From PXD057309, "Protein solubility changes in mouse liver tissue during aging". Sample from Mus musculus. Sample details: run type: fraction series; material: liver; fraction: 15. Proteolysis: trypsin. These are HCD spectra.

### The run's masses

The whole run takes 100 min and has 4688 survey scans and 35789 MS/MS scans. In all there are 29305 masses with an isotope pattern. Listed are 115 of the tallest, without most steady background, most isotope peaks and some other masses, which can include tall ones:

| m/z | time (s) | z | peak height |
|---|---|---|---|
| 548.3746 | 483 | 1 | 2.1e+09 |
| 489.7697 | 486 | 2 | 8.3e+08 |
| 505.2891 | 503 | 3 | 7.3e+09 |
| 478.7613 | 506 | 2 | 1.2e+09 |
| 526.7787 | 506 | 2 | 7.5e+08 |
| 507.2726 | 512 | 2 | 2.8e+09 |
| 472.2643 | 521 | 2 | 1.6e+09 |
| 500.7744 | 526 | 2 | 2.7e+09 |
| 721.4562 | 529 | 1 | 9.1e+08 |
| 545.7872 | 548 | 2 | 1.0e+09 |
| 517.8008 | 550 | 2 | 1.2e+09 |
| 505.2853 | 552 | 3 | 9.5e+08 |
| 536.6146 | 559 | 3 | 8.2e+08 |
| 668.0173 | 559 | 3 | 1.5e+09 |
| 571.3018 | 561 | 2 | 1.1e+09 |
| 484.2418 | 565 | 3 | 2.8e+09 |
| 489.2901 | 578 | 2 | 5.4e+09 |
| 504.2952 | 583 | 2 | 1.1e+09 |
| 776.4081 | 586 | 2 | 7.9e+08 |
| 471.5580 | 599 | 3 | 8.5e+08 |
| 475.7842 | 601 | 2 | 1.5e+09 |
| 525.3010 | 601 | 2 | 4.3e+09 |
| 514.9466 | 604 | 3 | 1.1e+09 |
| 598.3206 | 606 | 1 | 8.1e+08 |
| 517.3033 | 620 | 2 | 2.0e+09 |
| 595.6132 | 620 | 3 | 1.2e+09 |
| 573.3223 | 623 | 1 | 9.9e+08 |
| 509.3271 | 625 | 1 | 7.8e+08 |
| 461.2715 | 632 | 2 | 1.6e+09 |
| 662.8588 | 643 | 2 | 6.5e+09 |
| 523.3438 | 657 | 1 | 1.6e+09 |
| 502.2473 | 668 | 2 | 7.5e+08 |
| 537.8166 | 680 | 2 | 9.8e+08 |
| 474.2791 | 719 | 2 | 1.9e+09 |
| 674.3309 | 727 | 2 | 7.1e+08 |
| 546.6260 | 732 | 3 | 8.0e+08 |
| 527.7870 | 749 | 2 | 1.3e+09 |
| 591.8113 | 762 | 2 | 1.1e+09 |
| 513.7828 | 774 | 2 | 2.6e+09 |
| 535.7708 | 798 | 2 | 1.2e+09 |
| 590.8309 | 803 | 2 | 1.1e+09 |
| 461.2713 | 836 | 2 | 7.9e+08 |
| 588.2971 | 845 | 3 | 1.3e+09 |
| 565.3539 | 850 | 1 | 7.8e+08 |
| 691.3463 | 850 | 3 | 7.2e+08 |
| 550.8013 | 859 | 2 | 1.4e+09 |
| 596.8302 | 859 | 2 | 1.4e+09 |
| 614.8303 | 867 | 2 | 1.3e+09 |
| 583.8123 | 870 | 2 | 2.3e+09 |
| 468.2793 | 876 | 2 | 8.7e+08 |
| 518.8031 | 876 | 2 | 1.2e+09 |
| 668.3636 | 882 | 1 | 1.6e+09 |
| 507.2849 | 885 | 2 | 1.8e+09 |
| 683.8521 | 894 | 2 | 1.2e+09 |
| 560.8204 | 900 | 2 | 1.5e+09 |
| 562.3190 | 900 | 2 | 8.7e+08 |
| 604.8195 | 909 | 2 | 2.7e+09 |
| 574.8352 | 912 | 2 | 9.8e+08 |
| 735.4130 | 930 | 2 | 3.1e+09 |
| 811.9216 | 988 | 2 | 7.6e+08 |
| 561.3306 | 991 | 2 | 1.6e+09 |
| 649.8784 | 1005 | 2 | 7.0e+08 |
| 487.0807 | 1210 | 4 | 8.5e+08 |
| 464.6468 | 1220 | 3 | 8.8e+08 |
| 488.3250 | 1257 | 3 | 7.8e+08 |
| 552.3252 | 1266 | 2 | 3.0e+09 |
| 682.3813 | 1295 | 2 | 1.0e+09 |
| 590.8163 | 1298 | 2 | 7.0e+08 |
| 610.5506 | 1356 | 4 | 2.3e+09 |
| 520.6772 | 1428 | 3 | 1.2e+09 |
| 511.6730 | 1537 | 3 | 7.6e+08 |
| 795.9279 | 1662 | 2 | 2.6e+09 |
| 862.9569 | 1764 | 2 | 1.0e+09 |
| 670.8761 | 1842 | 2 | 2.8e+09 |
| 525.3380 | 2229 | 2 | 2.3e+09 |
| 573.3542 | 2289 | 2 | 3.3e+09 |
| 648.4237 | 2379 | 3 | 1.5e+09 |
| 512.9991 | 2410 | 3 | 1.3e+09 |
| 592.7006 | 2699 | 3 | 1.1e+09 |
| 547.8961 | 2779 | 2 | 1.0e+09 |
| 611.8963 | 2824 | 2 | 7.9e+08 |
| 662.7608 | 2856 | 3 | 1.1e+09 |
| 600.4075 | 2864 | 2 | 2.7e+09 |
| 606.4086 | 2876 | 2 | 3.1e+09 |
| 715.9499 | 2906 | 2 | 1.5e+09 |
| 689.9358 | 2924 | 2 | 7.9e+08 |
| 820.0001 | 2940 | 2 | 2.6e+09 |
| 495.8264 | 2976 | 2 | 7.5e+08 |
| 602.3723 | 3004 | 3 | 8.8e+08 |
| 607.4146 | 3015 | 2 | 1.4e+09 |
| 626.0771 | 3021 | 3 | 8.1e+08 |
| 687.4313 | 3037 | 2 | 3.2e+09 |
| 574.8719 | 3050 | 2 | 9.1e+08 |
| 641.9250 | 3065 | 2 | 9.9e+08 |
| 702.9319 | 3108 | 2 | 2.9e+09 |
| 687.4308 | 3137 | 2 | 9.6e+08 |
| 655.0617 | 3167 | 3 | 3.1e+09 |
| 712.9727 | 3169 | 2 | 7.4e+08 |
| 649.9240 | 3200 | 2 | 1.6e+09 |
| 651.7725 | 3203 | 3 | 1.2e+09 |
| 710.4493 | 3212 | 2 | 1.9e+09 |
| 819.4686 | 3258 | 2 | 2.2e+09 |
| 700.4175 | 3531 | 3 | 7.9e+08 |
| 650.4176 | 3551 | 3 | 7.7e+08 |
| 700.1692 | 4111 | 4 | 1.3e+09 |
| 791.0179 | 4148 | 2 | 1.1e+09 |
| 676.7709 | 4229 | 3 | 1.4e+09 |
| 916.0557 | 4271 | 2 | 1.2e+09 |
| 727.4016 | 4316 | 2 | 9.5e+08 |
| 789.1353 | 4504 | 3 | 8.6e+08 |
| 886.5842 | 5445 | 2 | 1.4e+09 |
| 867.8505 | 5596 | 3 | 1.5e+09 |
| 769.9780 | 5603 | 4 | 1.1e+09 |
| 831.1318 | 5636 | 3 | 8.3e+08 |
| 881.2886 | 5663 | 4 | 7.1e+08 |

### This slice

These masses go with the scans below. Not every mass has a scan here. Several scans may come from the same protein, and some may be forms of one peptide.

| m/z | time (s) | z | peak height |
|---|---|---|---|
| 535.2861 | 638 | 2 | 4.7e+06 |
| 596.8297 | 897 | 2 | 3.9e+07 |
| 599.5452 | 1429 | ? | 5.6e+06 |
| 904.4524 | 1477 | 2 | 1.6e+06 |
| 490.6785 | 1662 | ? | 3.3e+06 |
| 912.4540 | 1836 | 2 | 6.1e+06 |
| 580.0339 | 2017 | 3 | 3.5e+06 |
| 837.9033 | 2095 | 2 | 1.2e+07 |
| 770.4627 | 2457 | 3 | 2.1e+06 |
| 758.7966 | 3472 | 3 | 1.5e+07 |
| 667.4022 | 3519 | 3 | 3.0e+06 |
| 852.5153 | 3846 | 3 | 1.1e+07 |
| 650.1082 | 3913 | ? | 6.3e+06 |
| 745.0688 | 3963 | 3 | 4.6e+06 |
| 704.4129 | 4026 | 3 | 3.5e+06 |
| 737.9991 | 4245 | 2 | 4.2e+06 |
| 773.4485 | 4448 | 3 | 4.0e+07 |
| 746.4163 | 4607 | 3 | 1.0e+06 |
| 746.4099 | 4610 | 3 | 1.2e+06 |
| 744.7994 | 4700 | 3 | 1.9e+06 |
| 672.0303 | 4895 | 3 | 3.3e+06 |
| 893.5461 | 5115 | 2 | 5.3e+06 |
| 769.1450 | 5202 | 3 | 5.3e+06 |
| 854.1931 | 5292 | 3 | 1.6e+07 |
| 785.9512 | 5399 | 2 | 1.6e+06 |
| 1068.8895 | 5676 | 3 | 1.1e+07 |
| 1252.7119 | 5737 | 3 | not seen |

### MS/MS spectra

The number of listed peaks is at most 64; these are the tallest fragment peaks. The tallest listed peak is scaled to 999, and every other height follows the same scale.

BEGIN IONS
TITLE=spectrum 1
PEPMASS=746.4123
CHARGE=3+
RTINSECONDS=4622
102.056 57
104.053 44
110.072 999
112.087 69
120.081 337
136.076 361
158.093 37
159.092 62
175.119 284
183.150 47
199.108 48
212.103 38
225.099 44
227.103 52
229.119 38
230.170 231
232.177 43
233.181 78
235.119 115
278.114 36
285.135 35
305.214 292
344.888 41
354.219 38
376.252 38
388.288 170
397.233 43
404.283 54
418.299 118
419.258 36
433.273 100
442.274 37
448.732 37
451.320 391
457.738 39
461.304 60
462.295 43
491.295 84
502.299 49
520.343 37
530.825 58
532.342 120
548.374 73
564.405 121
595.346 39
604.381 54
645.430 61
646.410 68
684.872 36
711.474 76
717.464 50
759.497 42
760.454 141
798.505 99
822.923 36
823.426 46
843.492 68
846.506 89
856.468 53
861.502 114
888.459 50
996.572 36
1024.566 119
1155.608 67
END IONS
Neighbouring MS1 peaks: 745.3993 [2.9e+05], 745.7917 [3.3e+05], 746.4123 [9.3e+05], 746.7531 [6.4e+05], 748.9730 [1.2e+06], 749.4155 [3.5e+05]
Peptide: [TMTpro]-QVLDTYMFHSFLK[TMTpro] [0.90]
Source protein: DENN domain-containing protein 3 (Dennd3, A2RT67)
Fragment assignments: H immonium (110.072); y1+ (451.320); Y immonium (136.076); F immonium (120.081); whole tag (305.214); b4+ (760.454); y2+ (564.405); b2+ (532.342); b6+ (1024.566); b5+ (861.502); b1+ (433.273); y4+ (798.505); y3+ (711.474); b5-H2O+ (843.492); b7+ (1155.608); b3+ (645.430); M immonium (104.053); HS internal (225.099); LD internal (229.119); a6+ (996.572); FH internal (285.135)

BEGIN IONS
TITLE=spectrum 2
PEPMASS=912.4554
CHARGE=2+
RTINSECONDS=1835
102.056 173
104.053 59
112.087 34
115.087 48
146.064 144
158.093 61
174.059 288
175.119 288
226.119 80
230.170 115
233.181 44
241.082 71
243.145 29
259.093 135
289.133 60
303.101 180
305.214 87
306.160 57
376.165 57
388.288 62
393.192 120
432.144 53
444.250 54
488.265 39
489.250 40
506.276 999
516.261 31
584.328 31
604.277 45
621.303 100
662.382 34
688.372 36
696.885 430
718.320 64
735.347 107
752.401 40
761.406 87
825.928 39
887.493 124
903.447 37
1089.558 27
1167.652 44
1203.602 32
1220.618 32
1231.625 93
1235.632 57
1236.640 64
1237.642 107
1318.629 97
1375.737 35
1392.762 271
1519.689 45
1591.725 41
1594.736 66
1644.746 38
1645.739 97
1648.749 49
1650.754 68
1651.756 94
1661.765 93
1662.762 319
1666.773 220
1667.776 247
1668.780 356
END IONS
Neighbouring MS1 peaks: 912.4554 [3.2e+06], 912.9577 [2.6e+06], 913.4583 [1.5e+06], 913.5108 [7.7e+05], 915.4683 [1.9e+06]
Peptide: [Acetyl]-MEEPQK[TMTpro]NDLSMR [0.99]
Source protein: Bifunctional apoptosis regulator (Bfar, Q8R079)
Fragment assignments: y4+ (506.276); y9++ (696.885); y1+ (175.119); b1+ (174.059); y9+ (1392.762); b2+ (303.101); E immonium (102.056); a1+ (146.064); EE internal (259.093); PQK[TMTpro]ND internal (887.493); y3+ (393.192); y6+ (735.347); y5+ (621.303); b8+ (1318.629); y10++ (761.406); whole tag (305.214); PQ internal (226.119); EE-H2O internal (241.082); y6-NH3+ (718.320); y1-NH3+ (158.093); y2-NH3+ (289.133); M immonium (104.053); y3-NH3+ (376.165); y2+ (306.160); b3+ (432.144); y5-NH3+ (604.277); y7+ (1167.652); y4-NH3+ (489.250); y10-H2O++ (752.401); y11++ (825.928); y4-H2O+ (488.265); parent-H2O++ (903.447); y9-NH3++ (688.372); y9-NH3+ (1375.737); K[TMTpro]ND internal (662.382); R-NH3 immonium (112.087); b7+ (1203.602); y7++ (584.328); b6+ (1089.558)

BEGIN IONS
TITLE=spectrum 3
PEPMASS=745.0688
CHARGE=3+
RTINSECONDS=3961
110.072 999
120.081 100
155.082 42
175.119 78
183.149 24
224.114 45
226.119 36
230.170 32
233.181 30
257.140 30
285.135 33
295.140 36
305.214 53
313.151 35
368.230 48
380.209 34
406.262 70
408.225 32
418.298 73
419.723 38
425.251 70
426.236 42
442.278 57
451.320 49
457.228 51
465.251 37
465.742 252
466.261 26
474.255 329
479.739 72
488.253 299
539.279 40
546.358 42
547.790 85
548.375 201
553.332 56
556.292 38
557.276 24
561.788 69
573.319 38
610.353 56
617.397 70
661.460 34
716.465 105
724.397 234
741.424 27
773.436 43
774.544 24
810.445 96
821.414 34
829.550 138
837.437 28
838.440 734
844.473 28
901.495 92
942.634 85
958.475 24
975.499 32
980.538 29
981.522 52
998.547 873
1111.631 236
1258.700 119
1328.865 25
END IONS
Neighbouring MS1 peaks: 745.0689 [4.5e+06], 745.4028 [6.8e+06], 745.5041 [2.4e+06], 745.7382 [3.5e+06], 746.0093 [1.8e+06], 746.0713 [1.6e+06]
Peptide: [TMTpro]-TFGNNHFLPGASLMGPLR [0.99]
Source protein: UDP-glucuronosyltransferase 1A6 (Ugt1a6, Q64435)
Fragment assignments: H immonium (110.072); y10+ (998.547); b5+ (838.440); b6++ (488.253); y11+ (1111.631); b4+ (724.397); y12+ (1258.700); F immonium (120.081); a5+ (810.445); y9+ (901.495); y1+ (175.119); b6-NH3++ (479.739); b1+ (406.262); y4-NH3+ (425.251); b7++ (561.788); y4+ (442.278); b2+ (553.332); b3+ (610.353); whole tag (305.214); y10-NH3+ (981.522); y3-NH3+ (368.230); y7+ (773.436); PG internal (155.082); PGASL internal (426.236); y5-NH3+ (556.292); y5+ (573.319); PGA internal (226.119); PGAS internal (313.151); b5-NH3+ (821.414); HF internal (285.135); b6+ (975.499); HF-CO internal (257.140); y10-H2O+ (980.538); y8+ (844.473); b6-NH3+ (958.475); PGASLM internal (557.276)

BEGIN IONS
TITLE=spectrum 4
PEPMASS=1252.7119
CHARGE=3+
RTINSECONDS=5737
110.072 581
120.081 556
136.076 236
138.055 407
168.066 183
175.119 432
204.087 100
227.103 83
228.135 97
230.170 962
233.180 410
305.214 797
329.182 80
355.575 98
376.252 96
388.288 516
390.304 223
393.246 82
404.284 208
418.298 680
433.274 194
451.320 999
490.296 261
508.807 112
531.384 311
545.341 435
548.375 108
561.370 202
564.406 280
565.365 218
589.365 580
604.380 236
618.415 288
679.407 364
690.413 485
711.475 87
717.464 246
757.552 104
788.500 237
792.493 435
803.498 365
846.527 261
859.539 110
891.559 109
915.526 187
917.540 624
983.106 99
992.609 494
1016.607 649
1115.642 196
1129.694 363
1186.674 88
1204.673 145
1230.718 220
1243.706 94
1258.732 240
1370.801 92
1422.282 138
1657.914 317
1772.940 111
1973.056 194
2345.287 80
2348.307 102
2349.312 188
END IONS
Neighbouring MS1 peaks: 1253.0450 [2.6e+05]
Peptide: [TMTpro]-GAGVTLNVLEMTADDLENALK[TMTpro]TVINNK[TMTpro] [0.99]
Source protein: UDP-glucuronosyltransferase 1A6 (Ugt1a6, Q64435) (or a close relative)
Fragment assignments: y1+ (451.320); whole tag (305.214); b8+ (1016.607); b7+ (917.540); b4+ (589.365); y6+ (992.609); b5+ (690.413); y4+ (792.493); b6+ (803.498); y3+ (679.407); b9+ (1129.694); b3+ (490.296); b10+ (1258.732); y2+ (565.365); a4+ (561.370); b2+ (433.274); y5+ (891.559); y12++ (983.106); AGV internal (228.135); TLN internal (329.182)

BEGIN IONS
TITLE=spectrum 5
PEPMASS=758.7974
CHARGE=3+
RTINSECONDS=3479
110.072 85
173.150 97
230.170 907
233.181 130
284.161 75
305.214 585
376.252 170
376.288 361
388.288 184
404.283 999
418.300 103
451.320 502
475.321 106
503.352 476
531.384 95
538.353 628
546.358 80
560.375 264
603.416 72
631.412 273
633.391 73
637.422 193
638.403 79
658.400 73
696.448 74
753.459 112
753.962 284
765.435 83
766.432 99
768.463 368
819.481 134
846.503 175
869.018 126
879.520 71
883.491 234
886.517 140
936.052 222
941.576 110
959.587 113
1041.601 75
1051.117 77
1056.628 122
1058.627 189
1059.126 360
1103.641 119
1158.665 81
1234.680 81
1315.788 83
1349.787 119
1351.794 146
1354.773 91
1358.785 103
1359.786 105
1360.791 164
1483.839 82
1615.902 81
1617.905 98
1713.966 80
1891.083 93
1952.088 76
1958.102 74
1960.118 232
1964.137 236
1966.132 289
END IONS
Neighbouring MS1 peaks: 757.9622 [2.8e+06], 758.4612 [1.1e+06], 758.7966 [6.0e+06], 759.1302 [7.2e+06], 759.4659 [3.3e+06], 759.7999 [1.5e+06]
Peptide: [TMTpro]-VVGAQSLK[TMTpro]DMVSK[TMTpro] [0.99]
Source protein: 6-phosphogluconate dehydrogenase, decarboxylating (Pgd, Q9DCD0)
Fragment assignments: b1+ (404.283); y2+ (538.353); whole tag (305.214); y1+ (451.320); b2+ (503.352); y4+ (768.463); a1+ (376.288); b9++ (753.962); b4+ (631.412); b3+ (560.375); y5+ (883.491); y12++ (936.052); y3+ (637.422); b6+ (846.503); y11++ (886.517); b10++ (819.481); b11++ (869.018); b7+ (959.587); b7-H2O+ (941.576); y6+ (1315.788); b8++ (696.448); y6++ (658.400); a4+ (603.416)

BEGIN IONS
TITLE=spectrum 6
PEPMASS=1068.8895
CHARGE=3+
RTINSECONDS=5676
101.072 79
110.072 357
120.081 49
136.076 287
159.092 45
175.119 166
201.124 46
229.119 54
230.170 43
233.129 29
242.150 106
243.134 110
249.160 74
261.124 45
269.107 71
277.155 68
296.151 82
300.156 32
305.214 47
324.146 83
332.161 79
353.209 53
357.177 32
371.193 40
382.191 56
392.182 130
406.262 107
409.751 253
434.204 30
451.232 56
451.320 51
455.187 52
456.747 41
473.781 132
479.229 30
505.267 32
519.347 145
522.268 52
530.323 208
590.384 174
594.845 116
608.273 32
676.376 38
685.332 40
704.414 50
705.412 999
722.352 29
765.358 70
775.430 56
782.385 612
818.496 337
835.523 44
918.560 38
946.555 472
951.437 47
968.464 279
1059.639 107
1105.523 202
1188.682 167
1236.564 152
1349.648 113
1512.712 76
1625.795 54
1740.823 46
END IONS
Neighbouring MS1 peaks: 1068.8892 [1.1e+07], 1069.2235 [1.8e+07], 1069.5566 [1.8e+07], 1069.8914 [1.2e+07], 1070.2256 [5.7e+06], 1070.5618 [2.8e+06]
Peptide: [TMTpro]-TLADLQLEYLDLYLMHWPYAFER [0.99]
Source protein: Aldo-keto reductase family 1 member A1 (Akr1a1, Q9JII6)
Fragment assignments: b4+ (705.412); y6+ (782.385); b6+ (946.555); H immonium (110.072); b5+ (818.496); Y immonium (136.076); y7+ (968.464); y8+ (1105.523); b3+ (590.384); b8+ (1188.682); y1+ (175.119); y9+ (1236.564); b2+ (519.347); YLD internal (392.182); y10+ (1349.648); LE internal (243.134); b1+ (406.262); b7+ (1059.639); LQ internal (242.150); HW internal (324.146); HW-CO internal (296.151); PYA internal (332.161); Q immonium (101.072); y11+ (1512.712); YL-CO internal (249.160); MH internal (269.107); y6-NH3+ (765.358); YL internal (277.155); LMH internal (382.191); y3+ (451.232); DL internal (229.119); y12+ (1625.795); MHW internal (455.187); y4+ (522.268); F immonium (120.081); whole tag (305.214); y7-NH3+ (951.437); DL-CO internal (201.124); y13+ (1740.823); W immonium (159.092); PY internal (261.124); y5+ (685.332); QLE internal (371.193); a6+ (918.560); DLQ internal (357.177); LAD internal (300.156); PYAFE internal (608.273); YLDL internal (505.267); y3-NH3+ (434.204); PYAF internal (479.229); PY-CO internal (233.129)

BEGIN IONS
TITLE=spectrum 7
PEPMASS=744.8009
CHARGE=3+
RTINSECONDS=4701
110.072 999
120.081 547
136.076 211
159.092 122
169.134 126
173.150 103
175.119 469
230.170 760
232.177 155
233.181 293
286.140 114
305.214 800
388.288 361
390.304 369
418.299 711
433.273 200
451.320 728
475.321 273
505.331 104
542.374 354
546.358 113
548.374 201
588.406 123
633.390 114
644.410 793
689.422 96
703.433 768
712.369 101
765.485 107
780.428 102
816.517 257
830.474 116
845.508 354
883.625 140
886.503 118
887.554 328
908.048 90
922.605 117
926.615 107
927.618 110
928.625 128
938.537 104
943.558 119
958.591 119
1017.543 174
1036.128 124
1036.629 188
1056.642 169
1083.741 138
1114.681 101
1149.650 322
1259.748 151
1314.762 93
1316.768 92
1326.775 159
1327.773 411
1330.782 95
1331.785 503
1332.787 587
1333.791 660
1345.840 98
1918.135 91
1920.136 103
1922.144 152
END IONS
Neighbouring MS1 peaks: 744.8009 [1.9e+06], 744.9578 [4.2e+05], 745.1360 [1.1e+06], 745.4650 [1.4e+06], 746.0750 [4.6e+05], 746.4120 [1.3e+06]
Peptide: [TMTpro]-IGLDLAFDSLK[TMTpro]K[TMTpro] [0.99]
Source protein: Spatacsin (Spg11, Q3UHA3)
Fragment assignments: whole tag (305.214); b4+ (703.433); y1+ (451.320); b1+ (418.299); F immonium (120.081); a1+ (390.304); y4++ (542.374); b6+ (887.554); b8+ (1149.650); b2+ (475.321); b5+ (816.517); y2+ (883.625); y4+ (1083.741); b3+ (588.406); GLD internal (286.140); y8++ (765.485); y6+ (1345.840); y11++ (908.048)

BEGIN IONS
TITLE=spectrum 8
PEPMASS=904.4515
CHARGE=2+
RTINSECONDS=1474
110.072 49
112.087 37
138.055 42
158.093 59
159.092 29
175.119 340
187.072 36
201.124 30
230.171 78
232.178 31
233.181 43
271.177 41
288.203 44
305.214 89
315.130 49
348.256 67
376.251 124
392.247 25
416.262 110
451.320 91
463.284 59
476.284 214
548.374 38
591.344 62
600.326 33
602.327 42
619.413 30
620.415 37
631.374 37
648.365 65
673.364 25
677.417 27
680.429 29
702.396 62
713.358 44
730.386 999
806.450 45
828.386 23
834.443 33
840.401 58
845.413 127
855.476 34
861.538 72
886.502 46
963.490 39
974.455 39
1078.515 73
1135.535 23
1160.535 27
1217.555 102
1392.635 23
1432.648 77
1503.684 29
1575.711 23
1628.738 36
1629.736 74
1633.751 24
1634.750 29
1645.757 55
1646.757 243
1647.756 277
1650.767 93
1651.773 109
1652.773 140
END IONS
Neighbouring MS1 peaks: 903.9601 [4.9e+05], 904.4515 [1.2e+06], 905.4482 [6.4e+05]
Peptide: [TMTpro]-ASQGWEDGAGEQLR [0.99]
Source protein: Coiled-coil domain-containing protein 9 (Ccdc9, Q8VC31)
Fragment assignments: y7+ (730.386); y1+ (175.119); y8+ (845.413); b1+ (376.251); y3+ (416.262); y11+ (1217.555); whole tag (305.214); y13+ (1432.648); b7+ (1078.515); a1+ (348.256); b4+ (648.365); b3+ (591.344); y1-NH3+ (158.093); b2+ (463.284); GEQ internal (315.130); a5+ (806.450); y2+ (288.203); y7-NH3+ (713.358); y5+ (602.327); y2-NH3+ (271.177); y9+ (974.455); b6+ (963.490); R-NH3 immonium (112.087); GE internal (187.072); b5+ (834.443); W immonium (159.092); y10+ (1160.535); y6+ (673.364); b11+ (1392.635); y8-NH3+ (828.386); b8+ (1135.535)

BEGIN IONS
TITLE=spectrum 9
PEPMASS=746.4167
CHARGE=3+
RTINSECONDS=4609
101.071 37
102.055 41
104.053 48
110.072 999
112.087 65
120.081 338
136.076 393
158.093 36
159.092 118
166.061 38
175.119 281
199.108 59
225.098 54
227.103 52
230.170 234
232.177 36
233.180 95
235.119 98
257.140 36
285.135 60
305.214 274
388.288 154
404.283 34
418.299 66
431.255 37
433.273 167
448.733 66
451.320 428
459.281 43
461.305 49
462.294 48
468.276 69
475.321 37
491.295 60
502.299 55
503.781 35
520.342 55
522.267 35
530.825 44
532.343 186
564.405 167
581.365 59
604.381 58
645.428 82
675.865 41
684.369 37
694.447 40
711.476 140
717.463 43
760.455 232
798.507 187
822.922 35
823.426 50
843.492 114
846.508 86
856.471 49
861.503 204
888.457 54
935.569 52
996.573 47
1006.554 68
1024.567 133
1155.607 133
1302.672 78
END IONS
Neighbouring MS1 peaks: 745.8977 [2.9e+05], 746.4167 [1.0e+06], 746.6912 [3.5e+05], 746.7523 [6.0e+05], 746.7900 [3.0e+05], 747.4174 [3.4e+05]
The same precursor as scan 1 and at about the same time. Recurring here: that scan's b4+, b5+, b6+, b7+, y1+, y2+, y3+ and y4+.
Peptide: [TMTpro]-QVLDTYMFHSFLK[TMTpro] [0.99]
Source protein: DENN domain-containing protein 3 (Dennd3, A2RT67)
Fragment assignments: H immonium (110.072); y1+ (451.320); Y immonium (136.076); F immonium (120.081); whole tag (305.214); b4+ (760.455); b5+ (861.503); y4+ (798.507); b2+ (532.343); y2+ (564.405); b1+ (433.273); y3+ (711.476); b7+ (1155.607); b6+ (1024.567); b5-H2O+ (843.492); b3+ (645.428); b8+ (1302.672); b6-H2O+ (1006.554); FH internal (285.135); HS internal (225.098); y5+ (935.569); M immonium (104.053); a6+ (996.573); y5-H2O++ (459.281); y3-NH3+ (694.447); Q immonium (101.071); FH-CO internal (257.140)

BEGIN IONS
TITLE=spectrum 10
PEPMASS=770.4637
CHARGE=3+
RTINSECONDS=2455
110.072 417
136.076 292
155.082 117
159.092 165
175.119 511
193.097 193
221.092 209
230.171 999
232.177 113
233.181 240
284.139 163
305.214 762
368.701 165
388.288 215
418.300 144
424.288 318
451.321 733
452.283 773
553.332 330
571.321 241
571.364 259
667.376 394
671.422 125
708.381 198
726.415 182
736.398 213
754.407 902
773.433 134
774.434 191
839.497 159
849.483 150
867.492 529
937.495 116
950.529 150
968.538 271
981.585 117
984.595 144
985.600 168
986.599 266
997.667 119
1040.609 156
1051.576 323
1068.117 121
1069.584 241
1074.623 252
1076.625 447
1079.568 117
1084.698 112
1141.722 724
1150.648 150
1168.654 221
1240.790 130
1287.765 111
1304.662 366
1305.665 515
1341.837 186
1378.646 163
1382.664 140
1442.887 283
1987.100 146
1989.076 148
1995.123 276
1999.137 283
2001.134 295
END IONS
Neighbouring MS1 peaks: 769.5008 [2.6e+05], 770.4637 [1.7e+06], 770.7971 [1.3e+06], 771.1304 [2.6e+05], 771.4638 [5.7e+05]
Peptide: [TMTpro]-FTNSLTTVGSNK[TMTpro]K[TMTpro] [0.99]
Source protein: Protein Noxp20 (Fam114a1, Q9D281)
Fragment assignments: b4+ (754.407); b1+ (452.283); whole tag (305.214); y1+ (451.321); y5+ (1141.722); b5+ (867.492); b3+ (667.376); b2+ (553.332); b7-H2O+ (1051.576); a1+ (424.288); y8+ (1442.887); b6+ (968.538); y5++ (571.364); b7+ (1069.584); b8+ (1168.654); b4-H2O+ (736.398); y7+ (1341.837); a4+ (726.415); a5+ (839.497); b5-H2O+ (849.483); b8-H2O+ (1150.648); b6-H2O+ (950.529); y6+ (1240.790); y7++ (671.422); y3+ (997.667); y4+ (1084.698)

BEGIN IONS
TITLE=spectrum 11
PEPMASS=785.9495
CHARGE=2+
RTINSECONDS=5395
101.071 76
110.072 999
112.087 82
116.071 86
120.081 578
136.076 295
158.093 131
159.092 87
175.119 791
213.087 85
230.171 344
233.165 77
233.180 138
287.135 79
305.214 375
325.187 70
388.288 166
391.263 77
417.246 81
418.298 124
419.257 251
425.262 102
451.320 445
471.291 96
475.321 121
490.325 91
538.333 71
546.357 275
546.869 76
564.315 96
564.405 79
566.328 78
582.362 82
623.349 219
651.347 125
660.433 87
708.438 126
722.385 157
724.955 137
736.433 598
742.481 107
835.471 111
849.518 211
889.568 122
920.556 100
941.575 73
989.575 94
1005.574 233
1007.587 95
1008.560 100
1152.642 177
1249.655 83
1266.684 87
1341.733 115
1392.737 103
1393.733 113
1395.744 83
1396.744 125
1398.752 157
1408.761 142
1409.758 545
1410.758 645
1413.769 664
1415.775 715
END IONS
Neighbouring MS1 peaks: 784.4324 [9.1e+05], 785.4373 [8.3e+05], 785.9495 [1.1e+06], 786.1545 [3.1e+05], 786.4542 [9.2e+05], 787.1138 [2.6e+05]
Peptide: [TMTpro]-NFGLIASFLER [0.99]
Source protein: Nuclear receptor corepressor 2 (Ncor2, Q9WU42)
Fragment assignments: y1+ (175.119); b4+ (736.433); F immonium (120.081); whole tag (305.214); b1+ (419.257); y9+ (1005.574); b3+ (623.349); b5+ (849.518); y10+ (1152.642); y6+ (722.385); y1-NH3+ (158.093); a4+ (708.438); y5+ (651.347); y7+ (835.471); b6+ (920.556); y4+ (564.315); b7+ (1007.587); b7-H2O+ (989.575); R-NH3 immonium (112.087); y3+ (417.246); y2-NH3+ (287.135); b2+ (566.328); a1+ (391.263); a2+ (538.333)

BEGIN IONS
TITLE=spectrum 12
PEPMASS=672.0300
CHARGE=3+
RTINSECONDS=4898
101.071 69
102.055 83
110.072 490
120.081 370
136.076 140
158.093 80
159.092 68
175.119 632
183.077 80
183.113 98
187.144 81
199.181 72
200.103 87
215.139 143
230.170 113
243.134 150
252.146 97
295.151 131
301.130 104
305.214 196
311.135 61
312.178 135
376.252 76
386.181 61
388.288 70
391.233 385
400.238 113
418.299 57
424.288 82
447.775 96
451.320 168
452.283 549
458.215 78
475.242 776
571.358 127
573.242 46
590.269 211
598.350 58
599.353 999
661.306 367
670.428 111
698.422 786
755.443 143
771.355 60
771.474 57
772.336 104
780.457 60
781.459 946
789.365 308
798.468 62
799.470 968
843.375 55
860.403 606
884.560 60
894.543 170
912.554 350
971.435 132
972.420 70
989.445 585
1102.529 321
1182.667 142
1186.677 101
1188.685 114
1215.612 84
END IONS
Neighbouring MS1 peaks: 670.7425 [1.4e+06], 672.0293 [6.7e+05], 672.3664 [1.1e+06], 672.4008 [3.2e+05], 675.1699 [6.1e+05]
Peptide: [TMTpro]-FFVTLLEAQADYHR [0.99]
Source protein: Rho GTPase-activating protein 17 (Arhgap17, Q3UIA2)
Fragment assignments: b2+ (599.353); b4+ (799.470); b4-H2O+ (781.459); b3+ (698.422); y3+ (475.242); y1+ (175.119); y7+ (860.403); y8+ (989.445); b1+ (452.283); H immonium (110.072); F immonium (120.081); y5+ (661.306); b5+ (912.554); y9+ (1102.529); y6+ (789.365); y4+ (590.269); whole tag (305.214); b5-H2O+ (894.543); LE internal (243.134); TL internal (215.139); Y immonium (136.076); y2+ (312.178); y8-H2O+ (971.435); y2-NH3+ (295.151); a2+ (571.358); a3+ (670.428); YH internal (301.130); y6-NH3+ (772.336); AQ internal (200.103); y10+ (1215.612); E immonium (102.055); a1+ (424.288); TL-CO internal (187.144); y1-NH3+ (158.093); y3-NH3+ (458.215); y8-NH3+ (972.420); Q immonium (101.071); y6-H2O++ (386.181); y6-H2O+ (771.355); a5+ (884.560); a4+ (771.474); y7-NH3+ (843.375); y4-NH3+ (573.242)

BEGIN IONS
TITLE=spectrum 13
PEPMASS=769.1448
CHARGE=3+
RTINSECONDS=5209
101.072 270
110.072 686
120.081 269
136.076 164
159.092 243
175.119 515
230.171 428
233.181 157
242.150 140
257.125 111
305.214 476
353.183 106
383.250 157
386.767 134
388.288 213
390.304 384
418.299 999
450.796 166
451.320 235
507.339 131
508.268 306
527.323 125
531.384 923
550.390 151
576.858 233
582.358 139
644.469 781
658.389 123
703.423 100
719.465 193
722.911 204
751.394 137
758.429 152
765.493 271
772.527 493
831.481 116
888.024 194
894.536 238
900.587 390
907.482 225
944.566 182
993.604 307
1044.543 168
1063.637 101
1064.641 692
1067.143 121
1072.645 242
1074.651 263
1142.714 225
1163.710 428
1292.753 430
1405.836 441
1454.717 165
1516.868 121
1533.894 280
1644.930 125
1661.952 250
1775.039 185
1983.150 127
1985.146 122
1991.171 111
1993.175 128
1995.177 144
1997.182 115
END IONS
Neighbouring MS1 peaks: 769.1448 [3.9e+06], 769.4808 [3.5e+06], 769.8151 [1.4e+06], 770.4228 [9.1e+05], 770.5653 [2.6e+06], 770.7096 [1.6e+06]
Peptide: [TMTpro]-LLLQQLEVAVETGK[TMTpro]R [0.99]
Source protein: N-alpha-acetyltransferase 25, NatB auxiliary subunit (Naa25, Q8BWZ3)
Fragment assignments: b1+ (418.299); b2+ (531.384); b3+ (644.469); y7+ (1064.641); y1+ (175.119); b4+ (772.527); whole tag (305.214); y10+ (1405.836); y9+ (1292.753); y8+ (1163.710); b5+ (900.587); a1+ (390.304); y6+ (993.604); y11+ (1533.894); y4+ (765.493); Q immonium (101.072); y12+ (1661.952); y5+ (894.536); b7+ (1142.714); y13++ (888.024); y13+ (1775.039); y14++ (944.566); y4++ (383.250); LQ internal (242.150); y8++ (582.358); y12-NH3+ (1644.930); y11-NH3+ (1516.868); y12++ (831.481); QQ internal (257.125); y10++ (703.423)

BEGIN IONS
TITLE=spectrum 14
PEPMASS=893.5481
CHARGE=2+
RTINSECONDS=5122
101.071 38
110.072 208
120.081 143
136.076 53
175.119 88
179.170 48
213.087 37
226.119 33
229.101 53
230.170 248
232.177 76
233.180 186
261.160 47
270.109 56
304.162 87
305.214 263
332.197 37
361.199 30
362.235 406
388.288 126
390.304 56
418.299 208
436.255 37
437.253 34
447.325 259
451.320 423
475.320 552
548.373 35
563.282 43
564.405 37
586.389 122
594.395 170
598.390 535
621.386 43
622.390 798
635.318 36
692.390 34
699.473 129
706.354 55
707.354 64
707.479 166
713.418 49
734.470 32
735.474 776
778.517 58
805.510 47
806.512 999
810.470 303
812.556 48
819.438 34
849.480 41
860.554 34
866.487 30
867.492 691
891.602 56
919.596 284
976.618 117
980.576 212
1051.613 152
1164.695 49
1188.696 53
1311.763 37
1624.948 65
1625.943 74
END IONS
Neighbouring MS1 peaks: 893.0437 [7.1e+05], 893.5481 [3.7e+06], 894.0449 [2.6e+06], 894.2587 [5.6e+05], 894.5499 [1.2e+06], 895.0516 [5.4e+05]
Peptide: [TMTpro]-GIFLAIGPDFK[TMTpro] [0.99]
Source protein: Glycerophosphocholine cholinephosphodiesterase ENPP6 (Enpp6, Q8BGN3)
Fragment assignments: b5+ (806.512); b3+ (622.390); b4+ (735.474); y5+ (867.492); b2+ (475.320); y2+ (598.390); y1+ (451.320); b1+ (362.235); y4+ (810.470); b6+ (919.596); whole tag (305.214); a2+ (447.325); y6+ (980.576); a3+ (594.395); a4+ (707.479); y7+ (1051.613); F immonium (120.081); b7+ (976.618); a5+ (778.517); GPD internal (270.109); a6+ (891.602); b9+ (1188.696); y3+ (713.418); y8+ (1164.695); IF internal (261.160); y5-H2O+ (849.480); FLA internal (332.197); PD internal (213.087); y9+ (1311.763)

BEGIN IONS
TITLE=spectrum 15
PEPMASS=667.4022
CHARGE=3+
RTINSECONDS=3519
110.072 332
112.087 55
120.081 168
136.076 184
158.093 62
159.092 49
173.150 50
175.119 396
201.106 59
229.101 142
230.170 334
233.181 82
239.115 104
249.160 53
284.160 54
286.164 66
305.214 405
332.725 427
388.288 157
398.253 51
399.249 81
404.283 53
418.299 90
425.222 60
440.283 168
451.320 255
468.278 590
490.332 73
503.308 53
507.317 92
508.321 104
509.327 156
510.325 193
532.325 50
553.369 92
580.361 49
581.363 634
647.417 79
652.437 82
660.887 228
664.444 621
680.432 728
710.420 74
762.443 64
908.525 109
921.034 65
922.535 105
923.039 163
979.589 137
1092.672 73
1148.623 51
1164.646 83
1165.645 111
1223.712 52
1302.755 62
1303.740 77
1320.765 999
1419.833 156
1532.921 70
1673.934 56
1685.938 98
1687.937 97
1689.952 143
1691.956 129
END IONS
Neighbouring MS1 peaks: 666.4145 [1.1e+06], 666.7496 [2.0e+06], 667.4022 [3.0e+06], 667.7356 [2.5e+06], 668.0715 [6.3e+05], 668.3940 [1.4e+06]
Peptide: [TMTpro]-YIVPMITVDGK[TMTpro]R [0.99]
Source protein: Aldo-keto reductase family 1 member A1 (Akr1a1, Q9JII6)
Fragment assignments: y9+ (1320.765); b3+ (680.432); b2+ (581.363); y3+ (664.444); b1+ (468.278); y3++ (332.725); whole tag (305.214); y1+ (175.119); y9++ (660.887); Y immonium (136.076); a1+ (440.283); y10+ (1419.833); PM internal (229.101); y6+ (979.589); b5+ (908.525); a2+ (553.369); a3+ (652.437); y3-NH3+ (647.417); y9-NH3+ (1303.740); y10++ (710.420); GK[TMTpro] internal (490.332); y7+ (1092.672); y11+ (1532.921); y4-NH3+ (762.443); y1-NH3+ (158.093); y9-H2O+ (1302.755); PM-CO internal (201.106); R-NH3 immonium (112.087); y8+ (1223.712)

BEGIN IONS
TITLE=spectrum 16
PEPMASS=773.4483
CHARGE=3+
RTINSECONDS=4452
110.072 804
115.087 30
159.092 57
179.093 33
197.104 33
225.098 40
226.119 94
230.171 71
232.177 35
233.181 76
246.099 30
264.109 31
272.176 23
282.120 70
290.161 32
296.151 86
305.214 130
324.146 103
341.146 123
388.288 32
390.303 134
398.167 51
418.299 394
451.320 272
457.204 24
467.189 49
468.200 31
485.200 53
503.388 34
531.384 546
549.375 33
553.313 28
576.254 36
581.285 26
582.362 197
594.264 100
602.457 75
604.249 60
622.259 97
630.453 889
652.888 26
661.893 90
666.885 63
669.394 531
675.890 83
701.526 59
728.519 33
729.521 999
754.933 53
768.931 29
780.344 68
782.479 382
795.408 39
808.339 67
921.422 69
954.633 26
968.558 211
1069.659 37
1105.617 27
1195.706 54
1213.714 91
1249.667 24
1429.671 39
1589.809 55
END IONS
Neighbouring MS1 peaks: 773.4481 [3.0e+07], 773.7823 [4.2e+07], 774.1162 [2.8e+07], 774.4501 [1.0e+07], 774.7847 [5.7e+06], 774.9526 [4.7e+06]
Peptide: [TMTpro]-LLVVPQDGSHWLSMK[TMTpro] [0.99]
Source protein: UDP-glucuronosyltransferase 1A6 (Ugt1a6, Q64435)
Fragment assignments: b4+ (729.521); b3+ (630.453); H immonium (110.072); b2+ (531.384); y3+ (669.394); b1+ (418.299); y4+ (782.479); y1+ (451.320); y5+ (968.558); y2+ (582.362); a1+ (390.303); whole tag (305.214); PQD internal (341.146); HW internal (324.146); PQDGSH internal (622.259); PQ internal (226.119); b9+ (1213.714); HW-CO internal (296.151); b10++ (675.890); a3+ (602.457); GSH internal (282.120); b10-H2O++ (666.885); a4+ (701.526); W immonium (159.092); y11+ (1589.809); b9-H2O+ (1195.706); PQDGS internal (485.200); PQDG internal (398.167); SH internal (225.098); y11++ (795.408); b7+ (1069.659); a2+ (503.388); SH-CO internal (197.104); GSH-H2O internal (264.109); GSHW internal (468.200); b11++ (768.931); y6++ (553.313); y6+ (1105.617); b6+ (954.633); y8+ (1249.667)

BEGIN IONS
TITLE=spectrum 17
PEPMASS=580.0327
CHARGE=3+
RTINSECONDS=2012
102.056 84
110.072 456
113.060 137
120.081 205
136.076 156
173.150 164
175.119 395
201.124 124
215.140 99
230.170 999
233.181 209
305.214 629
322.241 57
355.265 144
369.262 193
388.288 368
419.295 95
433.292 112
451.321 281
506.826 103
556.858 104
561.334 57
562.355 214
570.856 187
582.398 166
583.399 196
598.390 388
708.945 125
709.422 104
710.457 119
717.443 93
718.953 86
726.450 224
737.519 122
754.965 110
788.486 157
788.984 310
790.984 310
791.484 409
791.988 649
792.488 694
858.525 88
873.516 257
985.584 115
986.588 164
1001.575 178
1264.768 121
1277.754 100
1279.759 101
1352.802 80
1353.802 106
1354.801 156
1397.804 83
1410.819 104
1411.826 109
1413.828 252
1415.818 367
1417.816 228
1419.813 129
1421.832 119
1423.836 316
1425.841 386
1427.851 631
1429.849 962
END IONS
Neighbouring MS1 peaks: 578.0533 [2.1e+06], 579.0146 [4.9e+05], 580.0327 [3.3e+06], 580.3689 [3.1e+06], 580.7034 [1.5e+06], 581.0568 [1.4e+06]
Peptide: [TMTpro]-K[TMTpro]FGAQFK[TMTpro] [0.90]
Source protein: Ataxin-2-like protein (Atxn2l, Q7TQH0)
Fragment assignments: whole tag (305.214); y2+ (598.390); y1+ (451.321); y3+ (726.450); F immonium (120.081); b1++ (369.262); b5++ (570.856); y6+ (1001.575); b1+ (737.519); y3-NH3+ (709.422); b4++ (506.826)

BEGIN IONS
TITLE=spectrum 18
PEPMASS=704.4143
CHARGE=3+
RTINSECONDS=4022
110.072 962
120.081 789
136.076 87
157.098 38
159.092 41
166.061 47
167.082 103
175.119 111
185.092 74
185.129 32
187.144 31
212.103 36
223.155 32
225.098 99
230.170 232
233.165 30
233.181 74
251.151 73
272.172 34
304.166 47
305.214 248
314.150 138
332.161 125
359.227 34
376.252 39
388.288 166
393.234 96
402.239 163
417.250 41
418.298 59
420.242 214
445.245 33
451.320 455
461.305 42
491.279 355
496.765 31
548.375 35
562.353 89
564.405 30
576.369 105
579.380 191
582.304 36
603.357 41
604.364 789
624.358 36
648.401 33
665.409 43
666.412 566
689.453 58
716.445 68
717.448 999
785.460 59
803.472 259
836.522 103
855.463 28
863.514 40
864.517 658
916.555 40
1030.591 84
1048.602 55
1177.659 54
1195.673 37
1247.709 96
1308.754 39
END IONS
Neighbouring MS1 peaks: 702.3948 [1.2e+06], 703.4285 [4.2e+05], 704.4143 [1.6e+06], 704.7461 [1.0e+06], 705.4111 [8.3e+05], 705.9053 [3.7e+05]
Peptide: [TMTpro]-DAILFPSFIHSQK[TMTpro] [0.60]; or [TMTpro]-DALLFPSFIHSQK[TMTpro] [0.35]
Source protein: Catalase (Cat, P24270)
Fragment assignments (first sequence): b4+ (717.448); H immonium (110.072); F immonium (120.081); b3+ (604.364); b5+ (864.517); y3+ (666.412); y1+ (451.320); b2+ (491.279); y4+ (803.472); whole tag (305.214); b1+ (420.242); y2+ (579.380); y4++ (402.239); FPS-H2O internal (314.150); FPS internal (332.161); a3+ (576.369); PS-H2O internal (167.082); a5+ (836.522); HS internal (225.098); y8+ (1247.709); y4-H2O++ (393.234); y2-NH3+ (562.353); b7-H2O+ (1030.591); PS internal (185.092); IH internal (251.151); y4-H2O+ (785.460); a4+ (689.453); b7+ (1048.602); b8-H2O+ (1177.659); y5+ (916.555); b9+ (1308.754); PS-CO internal (157.098); b8+ (1195.673); PSFIH internal (582.304); y8++ (624.358); LFPS internal (445.245); y3-H2O+ (648.401); AI internal (185.129); IH-CO internal (223.155)

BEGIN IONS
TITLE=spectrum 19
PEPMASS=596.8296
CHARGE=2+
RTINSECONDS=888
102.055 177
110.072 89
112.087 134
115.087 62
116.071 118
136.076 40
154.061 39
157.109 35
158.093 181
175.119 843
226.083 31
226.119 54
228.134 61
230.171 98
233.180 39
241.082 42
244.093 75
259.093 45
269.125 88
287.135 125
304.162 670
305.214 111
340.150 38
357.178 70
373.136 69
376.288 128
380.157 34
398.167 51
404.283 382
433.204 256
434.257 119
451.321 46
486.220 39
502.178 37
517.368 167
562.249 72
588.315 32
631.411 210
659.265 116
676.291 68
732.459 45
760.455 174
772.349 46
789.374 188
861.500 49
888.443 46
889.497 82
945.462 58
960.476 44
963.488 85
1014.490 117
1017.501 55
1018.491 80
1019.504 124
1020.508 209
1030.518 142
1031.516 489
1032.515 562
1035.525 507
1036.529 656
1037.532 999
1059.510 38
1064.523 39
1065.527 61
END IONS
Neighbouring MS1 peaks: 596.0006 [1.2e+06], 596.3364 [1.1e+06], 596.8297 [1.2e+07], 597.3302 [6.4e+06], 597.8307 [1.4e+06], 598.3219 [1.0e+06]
Peptide: [TMTpro]-VLNEEER [0.99]
Source protein: Catalase (Cat, P24270)
Fragment assignments: y1+ (175.119); y2+ (304.162); b1+ (404.283); y3+ (433.204); b3+ (631.411); y6+ (789.374); y1-NH3+ (158.093); E immonium (102.055); b4+ (760.455); b2+ (517.368); R-NH3 immonium (112.087); a1+ (376.288); y2-NH3+ (287.135); y5-NH3+ (659.265); whole tag (305.214); b5+ (889.497); y4+ (562.249); LNE internal (357.178); NEE internal (373.136); y5+ (676.291); a5+ (861.500); y6-NH3+ (772.349); a4+ (732.459); LNEE internal (486.220); NEEE internal (502.178); y1-H2O+ (157.109); parent-NH3++ (588.315)

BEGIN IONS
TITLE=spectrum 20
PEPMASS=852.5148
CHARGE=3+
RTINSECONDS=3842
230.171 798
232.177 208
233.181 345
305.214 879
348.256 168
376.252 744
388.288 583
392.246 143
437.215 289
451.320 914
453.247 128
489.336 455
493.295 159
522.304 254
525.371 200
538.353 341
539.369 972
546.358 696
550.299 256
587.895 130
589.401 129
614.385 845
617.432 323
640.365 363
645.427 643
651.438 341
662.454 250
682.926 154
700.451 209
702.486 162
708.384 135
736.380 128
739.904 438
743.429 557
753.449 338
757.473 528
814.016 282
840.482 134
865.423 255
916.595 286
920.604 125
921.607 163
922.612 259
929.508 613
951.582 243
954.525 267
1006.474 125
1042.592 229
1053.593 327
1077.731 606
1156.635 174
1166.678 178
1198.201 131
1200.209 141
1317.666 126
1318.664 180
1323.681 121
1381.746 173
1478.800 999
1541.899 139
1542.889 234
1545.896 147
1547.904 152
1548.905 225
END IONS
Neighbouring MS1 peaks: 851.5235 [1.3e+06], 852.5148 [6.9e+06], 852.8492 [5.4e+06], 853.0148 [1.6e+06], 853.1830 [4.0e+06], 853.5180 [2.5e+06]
Peptide: [TMTpro]-ALGVK[TMTpro]PPQNLWEYK[TMTpro] [0.99]
Source protein: Bifunctional apoptosis regulator (Bfar, Q8R079)
Fragment assignments: y9+ (1478.800); b5++ (539.369); y1+ (451.320); whole tag (305.214); y2+ (614.385); b1+ (376.252); b3+ (546.358); b4+ (645.427); y4+ (929.508); b5+ (1077.731); y3+ (743.429); b9++ (757.473); b2+ (489.336); y9++ (739.904); a4+ (617.432); PPQN internal (437.215); b10++ (814.016); PPQNL internal (550.299); y5+ (1042.592); b8++ (700.451); y6+ (1156.635); y8+ (1381.746); a1+ (348.256); LGVK[TMTpro] internal (702.486); b6++ (587.895); GVK[TMTpro] internal (589.401); PPQNLW internal (736.380); PQNL internal (453.247)
Probably mixed in: [TMTpro]-STFISNVLSK[TMTpro], 2+, precursor 852.52. Ions: b2+ (493.295); y2+ (538.353); b3+ (640.365); y3+ (651.438); b4+ (753.449); b5+ (840.482); y6+ (951.582); b6+ (954.525); b7+ (1053.593); b8+ (1166.678)

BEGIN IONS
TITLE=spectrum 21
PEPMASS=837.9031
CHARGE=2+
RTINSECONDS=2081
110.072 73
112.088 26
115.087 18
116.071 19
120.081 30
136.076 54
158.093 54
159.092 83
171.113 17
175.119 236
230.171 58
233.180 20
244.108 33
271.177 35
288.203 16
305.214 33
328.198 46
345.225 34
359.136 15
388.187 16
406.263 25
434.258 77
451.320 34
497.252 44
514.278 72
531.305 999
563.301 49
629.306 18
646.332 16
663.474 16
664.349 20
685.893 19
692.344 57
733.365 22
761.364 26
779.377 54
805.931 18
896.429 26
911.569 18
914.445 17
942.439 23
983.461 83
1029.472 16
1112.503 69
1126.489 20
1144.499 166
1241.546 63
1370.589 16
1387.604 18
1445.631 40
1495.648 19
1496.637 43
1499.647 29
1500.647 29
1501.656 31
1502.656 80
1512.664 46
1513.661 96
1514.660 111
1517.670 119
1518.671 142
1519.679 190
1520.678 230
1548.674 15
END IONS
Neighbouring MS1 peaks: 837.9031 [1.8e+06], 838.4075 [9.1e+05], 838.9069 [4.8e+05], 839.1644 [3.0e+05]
Peptide: [TMTpro]-EEESYSDWGLR [0.99]
Source protein: Group XIIB secretory phospholipase A2-like protein (Pla2g12b, Q99P27)
Fragment assignments: y4+ (531.305); y1+ (175.119); b7+ (1144.499); W immonium (159.092); y8+ (983.461); b1+ (434.258); y4-NH3+ (514.278); y9+ (1112.503); y10+ (1241.546); b3+ (692.344); Y immonium (136.076); y1-NH3+ (158.093); b4+ (779.377); b2+ (563.301); y3-NH3+ (328.198); y2-NH3+ (271.177); y3+ (345.225); whole tag (305.214); WG internal (244.108); b4-H2O+ (761.364); R-NH3 immonium (112.088); y7+ (896.429); a1+ (406.263); b5+ (942.439); y6+ (733.365); b7-H2O+ (1126.489); a3+ (664.349); b9+ (1387.604); y5-NH3+ (629.306); a5+ (914.445); GL internal (171.113); b6+ (1029.472); y5+ (646.332); y2+ (288.203); DWG internal (359.136)

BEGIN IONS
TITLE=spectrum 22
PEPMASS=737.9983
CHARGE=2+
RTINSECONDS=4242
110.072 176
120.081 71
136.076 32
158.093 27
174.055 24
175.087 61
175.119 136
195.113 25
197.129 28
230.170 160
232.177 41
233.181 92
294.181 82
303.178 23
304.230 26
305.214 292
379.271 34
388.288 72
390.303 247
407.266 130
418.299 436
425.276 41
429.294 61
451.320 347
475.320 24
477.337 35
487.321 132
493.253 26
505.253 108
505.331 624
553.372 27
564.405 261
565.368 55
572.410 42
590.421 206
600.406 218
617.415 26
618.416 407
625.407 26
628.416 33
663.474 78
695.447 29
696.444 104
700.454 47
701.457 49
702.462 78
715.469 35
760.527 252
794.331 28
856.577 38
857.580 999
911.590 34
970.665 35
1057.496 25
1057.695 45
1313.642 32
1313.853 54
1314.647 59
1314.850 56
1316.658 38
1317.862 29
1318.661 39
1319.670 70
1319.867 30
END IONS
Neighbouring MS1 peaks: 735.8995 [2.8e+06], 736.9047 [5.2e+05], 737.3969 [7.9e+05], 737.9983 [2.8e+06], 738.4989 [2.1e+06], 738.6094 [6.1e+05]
Peptide: [TMTpro]-ISLPPVLK[TMTpro] [0.99]
Source protein: General transcription factor IIH subunit 3 (Gtf2h3, Q8VD76)
Fragment assignments: y5+ (857.580); b2+ (505.331); b1+ (418.299); b3+ (618.416); y1+ (451.320); whole tag (305.214); y2+ (564.405); y4+ (760.527); a1+ (390.303); b3-H2O+ (600.406); a3+ (590.421); b2-H2O+ (487.321); LPPV internal (407.266); PPV internal (294.181); y3+ (663.474); y5++ (429.294); y7+ (1057.695); b4+ (715.469); a2+ (477.337); y6+ (970.665); b6+ (911.590); PV internal (197.129); PP internal (195.113)

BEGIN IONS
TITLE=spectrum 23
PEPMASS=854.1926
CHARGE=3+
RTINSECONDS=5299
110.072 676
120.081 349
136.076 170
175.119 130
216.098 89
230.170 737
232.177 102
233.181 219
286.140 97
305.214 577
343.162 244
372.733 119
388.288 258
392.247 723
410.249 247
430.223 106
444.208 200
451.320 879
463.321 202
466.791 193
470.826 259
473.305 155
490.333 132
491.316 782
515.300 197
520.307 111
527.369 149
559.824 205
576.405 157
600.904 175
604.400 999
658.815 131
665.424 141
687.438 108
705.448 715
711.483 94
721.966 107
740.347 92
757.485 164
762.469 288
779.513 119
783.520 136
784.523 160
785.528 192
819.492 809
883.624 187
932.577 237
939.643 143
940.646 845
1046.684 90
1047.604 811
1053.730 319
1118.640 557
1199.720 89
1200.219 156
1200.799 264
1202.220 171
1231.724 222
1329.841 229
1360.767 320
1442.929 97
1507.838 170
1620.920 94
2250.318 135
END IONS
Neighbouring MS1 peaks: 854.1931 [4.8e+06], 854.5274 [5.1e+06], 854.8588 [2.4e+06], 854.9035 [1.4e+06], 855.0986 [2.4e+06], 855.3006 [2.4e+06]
Peptide: [TMTpro]-SVLTGGLDALEFIGK[TMTpro]K[TMTpro] [0.99]
Source protein: Protein Noxp20 (Fam114a1, Q9D281)
Fragment assignments: b3+ (604.400); y1+ (451.320); y3+ (940.646); b8+ (1047.604); b6+ (819.492); b2+ (491.316); b1+ (392.247); b4+ (705.448); whole tag (305.214); b9+ (1118.640); F immonium (120.081); b11+ (1360.767); y4+ (1053.730); b5+ (762.469); y5+ (1200.799); y3++ (470.826); GGLD internal (343.162); b7+ (932.577); y6+ (1329.841); b10+ (1231.724); a2+ (463.321); y2+ (883.624); y5++ (600.904); b12+ (1507.838); y8++ (757.485); a3+ (576.405); b2-H2O+ (473.305); y4++ (527.369); y6++ (665.424); GK[TMTpro] internal (490.333); b4-H2O+ (687.438); y7++ (721.966); GLD internal (286.140); y7+ (1442.929); b13+ (1620.920); TGG internal (216.098)

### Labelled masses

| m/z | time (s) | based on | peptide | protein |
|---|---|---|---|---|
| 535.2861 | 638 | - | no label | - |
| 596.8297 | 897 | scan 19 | [TMTpro]-VLNEEER | Cat |
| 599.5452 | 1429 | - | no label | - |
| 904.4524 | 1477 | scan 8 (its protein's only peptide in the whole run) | [TMTpro]-ASQGWEDGAGEQLR | Ccdc9 (rests on one peptide) |
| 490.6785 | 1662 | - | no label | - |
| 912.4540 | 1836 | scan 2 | [Acetyl]-MEEPQK[TMTpro]NDLSMR | Bfar |
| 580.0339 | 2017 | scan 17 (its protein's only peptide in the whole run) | [TMTpro]-K[TMTpro]FGAQFK[TMTpro] | Atxn2l (rests on one peptide) |
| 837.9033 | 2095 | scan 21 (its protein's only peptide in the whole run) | [TMTpro]-EEESYSDWGLR | Pla2g12b (rests on one peptide) |
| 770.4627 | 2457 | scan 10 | [TMTpro]-FTNSLTTVGSNK[TMTpro]K[TMTpro] | Fam114a1 |
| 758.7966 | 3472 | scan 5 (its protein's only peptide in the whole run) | [TMTpro]-VVGAQSLK[TMTpro]DMVSK[TMTpro] | Pgd (rests on one peptide) |
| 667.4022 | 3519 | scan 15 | [TMTpro]-YIVPMITVDGK[TMTpro]R | Akr1a1 |
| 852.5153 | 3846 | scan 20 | [TMTpro]-ALGVK[TMTpro]PPQNLWEYK[TMTpro] | Bfar |
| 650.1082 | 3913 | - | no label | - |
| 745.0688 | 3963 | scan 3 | [TMTpro]-TFGNNHFLPGASLMGPLR | Ugt1a6 |
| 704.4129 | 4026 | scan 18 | [TMTpro]-DAILFPSFIHSQK[TMTpro] (I or L uncertain) | Cat |
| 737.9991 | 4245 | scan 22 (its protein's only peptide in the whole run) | [TMTpro]-ISLPPVLK[TMTpro] | Gtf2h3 (rests on one peptide) |
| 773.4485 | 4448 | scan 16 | [TMTpro]-LLVVPQDGSHWLSMK[TMTpro] | Ugt1a6 |
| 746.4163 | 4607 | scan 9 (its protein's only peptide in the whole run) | [TMTpro]-QVLDTYMFHSFLK[TMTpro] | Dennd3 (rests on one peptide) |
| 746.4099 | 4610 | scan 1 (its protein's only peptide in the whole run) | [TMTpro]-QVLDTYMFHSFLK[TMTpro] | Dennd3 (rests on one peptide) |
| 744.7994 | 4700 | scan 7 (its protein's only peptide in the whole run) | [TMTpro]-IGLDLAFDSLK[TMTpro]K[TMTpro] | Spg11 (rests on one peptide) |
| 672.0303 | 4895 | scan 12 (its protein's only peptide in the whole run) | [TMTpro]-FFVTLLEAQADYHR | Arhgap17 (rests on one peptide) |
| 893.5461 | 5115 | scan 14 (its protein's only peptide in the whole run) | [TMTpro]-GIFLAIGPDFK[TMTpro] | Enpp6 (rests on one peptide) |
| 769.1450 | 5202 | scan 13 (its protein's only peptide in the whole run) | [TMTpro]-LLLQQLEVAVETGK[TMTpro]R | Naa25 (rests on one peptide) |
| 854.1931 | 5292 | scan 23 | [TMTpro]-SVLTGGLDALEFIGK[TMTpro]K[TMTpro] | Fam114a1 |
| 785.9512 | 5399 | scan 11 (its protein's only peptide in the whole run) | [TMTpro]-NFGLIASFLER | Ncor2 (rests on one peptide) |
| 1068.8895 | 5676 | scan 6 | [TMTpro]-TLADLQLEYLDLYLMHWPYAFER | Akr1a1 |
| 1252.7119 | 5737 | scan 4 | [TMTpro]-GAGVTLNVLEMTADDLENALK[TMTpro]TVINNK[TMTpro] | Ugt1a6 (or a close relative) |

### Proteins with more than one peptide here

- Scans 2 and 20: 2 peptides of Bifunctional apoptosis regulator (Bfar, Q8R079). These scans cover residues 1-12 and 248-261 of its 450 residues.
- Scans 3, 4 and 16: 3 peptides of UDP-glucuronosyltransferase 1A6 (Ugt1a6, Q64435). These scans cover residues 29-43, 93-110 and 406-432 of its 531 residues. 1 of the peptides could also come from a close relative.
- Scans 6 and 15: 2 peptides of Aldo-keto reductase family 1 member A1 (Akr1a1, Q9JII6). These scans cover residues 98-120 and 298-309 of its 325 residues.
- Scans 10 and 23: 2 peptides of Protein Noxp20 (Fam114a1, Q9D281). These scans cover residues 223-238 and 505-517 of its 569 residues.
- Scans 18 and 19: 2 peptides of Catalase (Cat, P24270). These scans cover residues 157-169 and 450-456 of its 527 residues.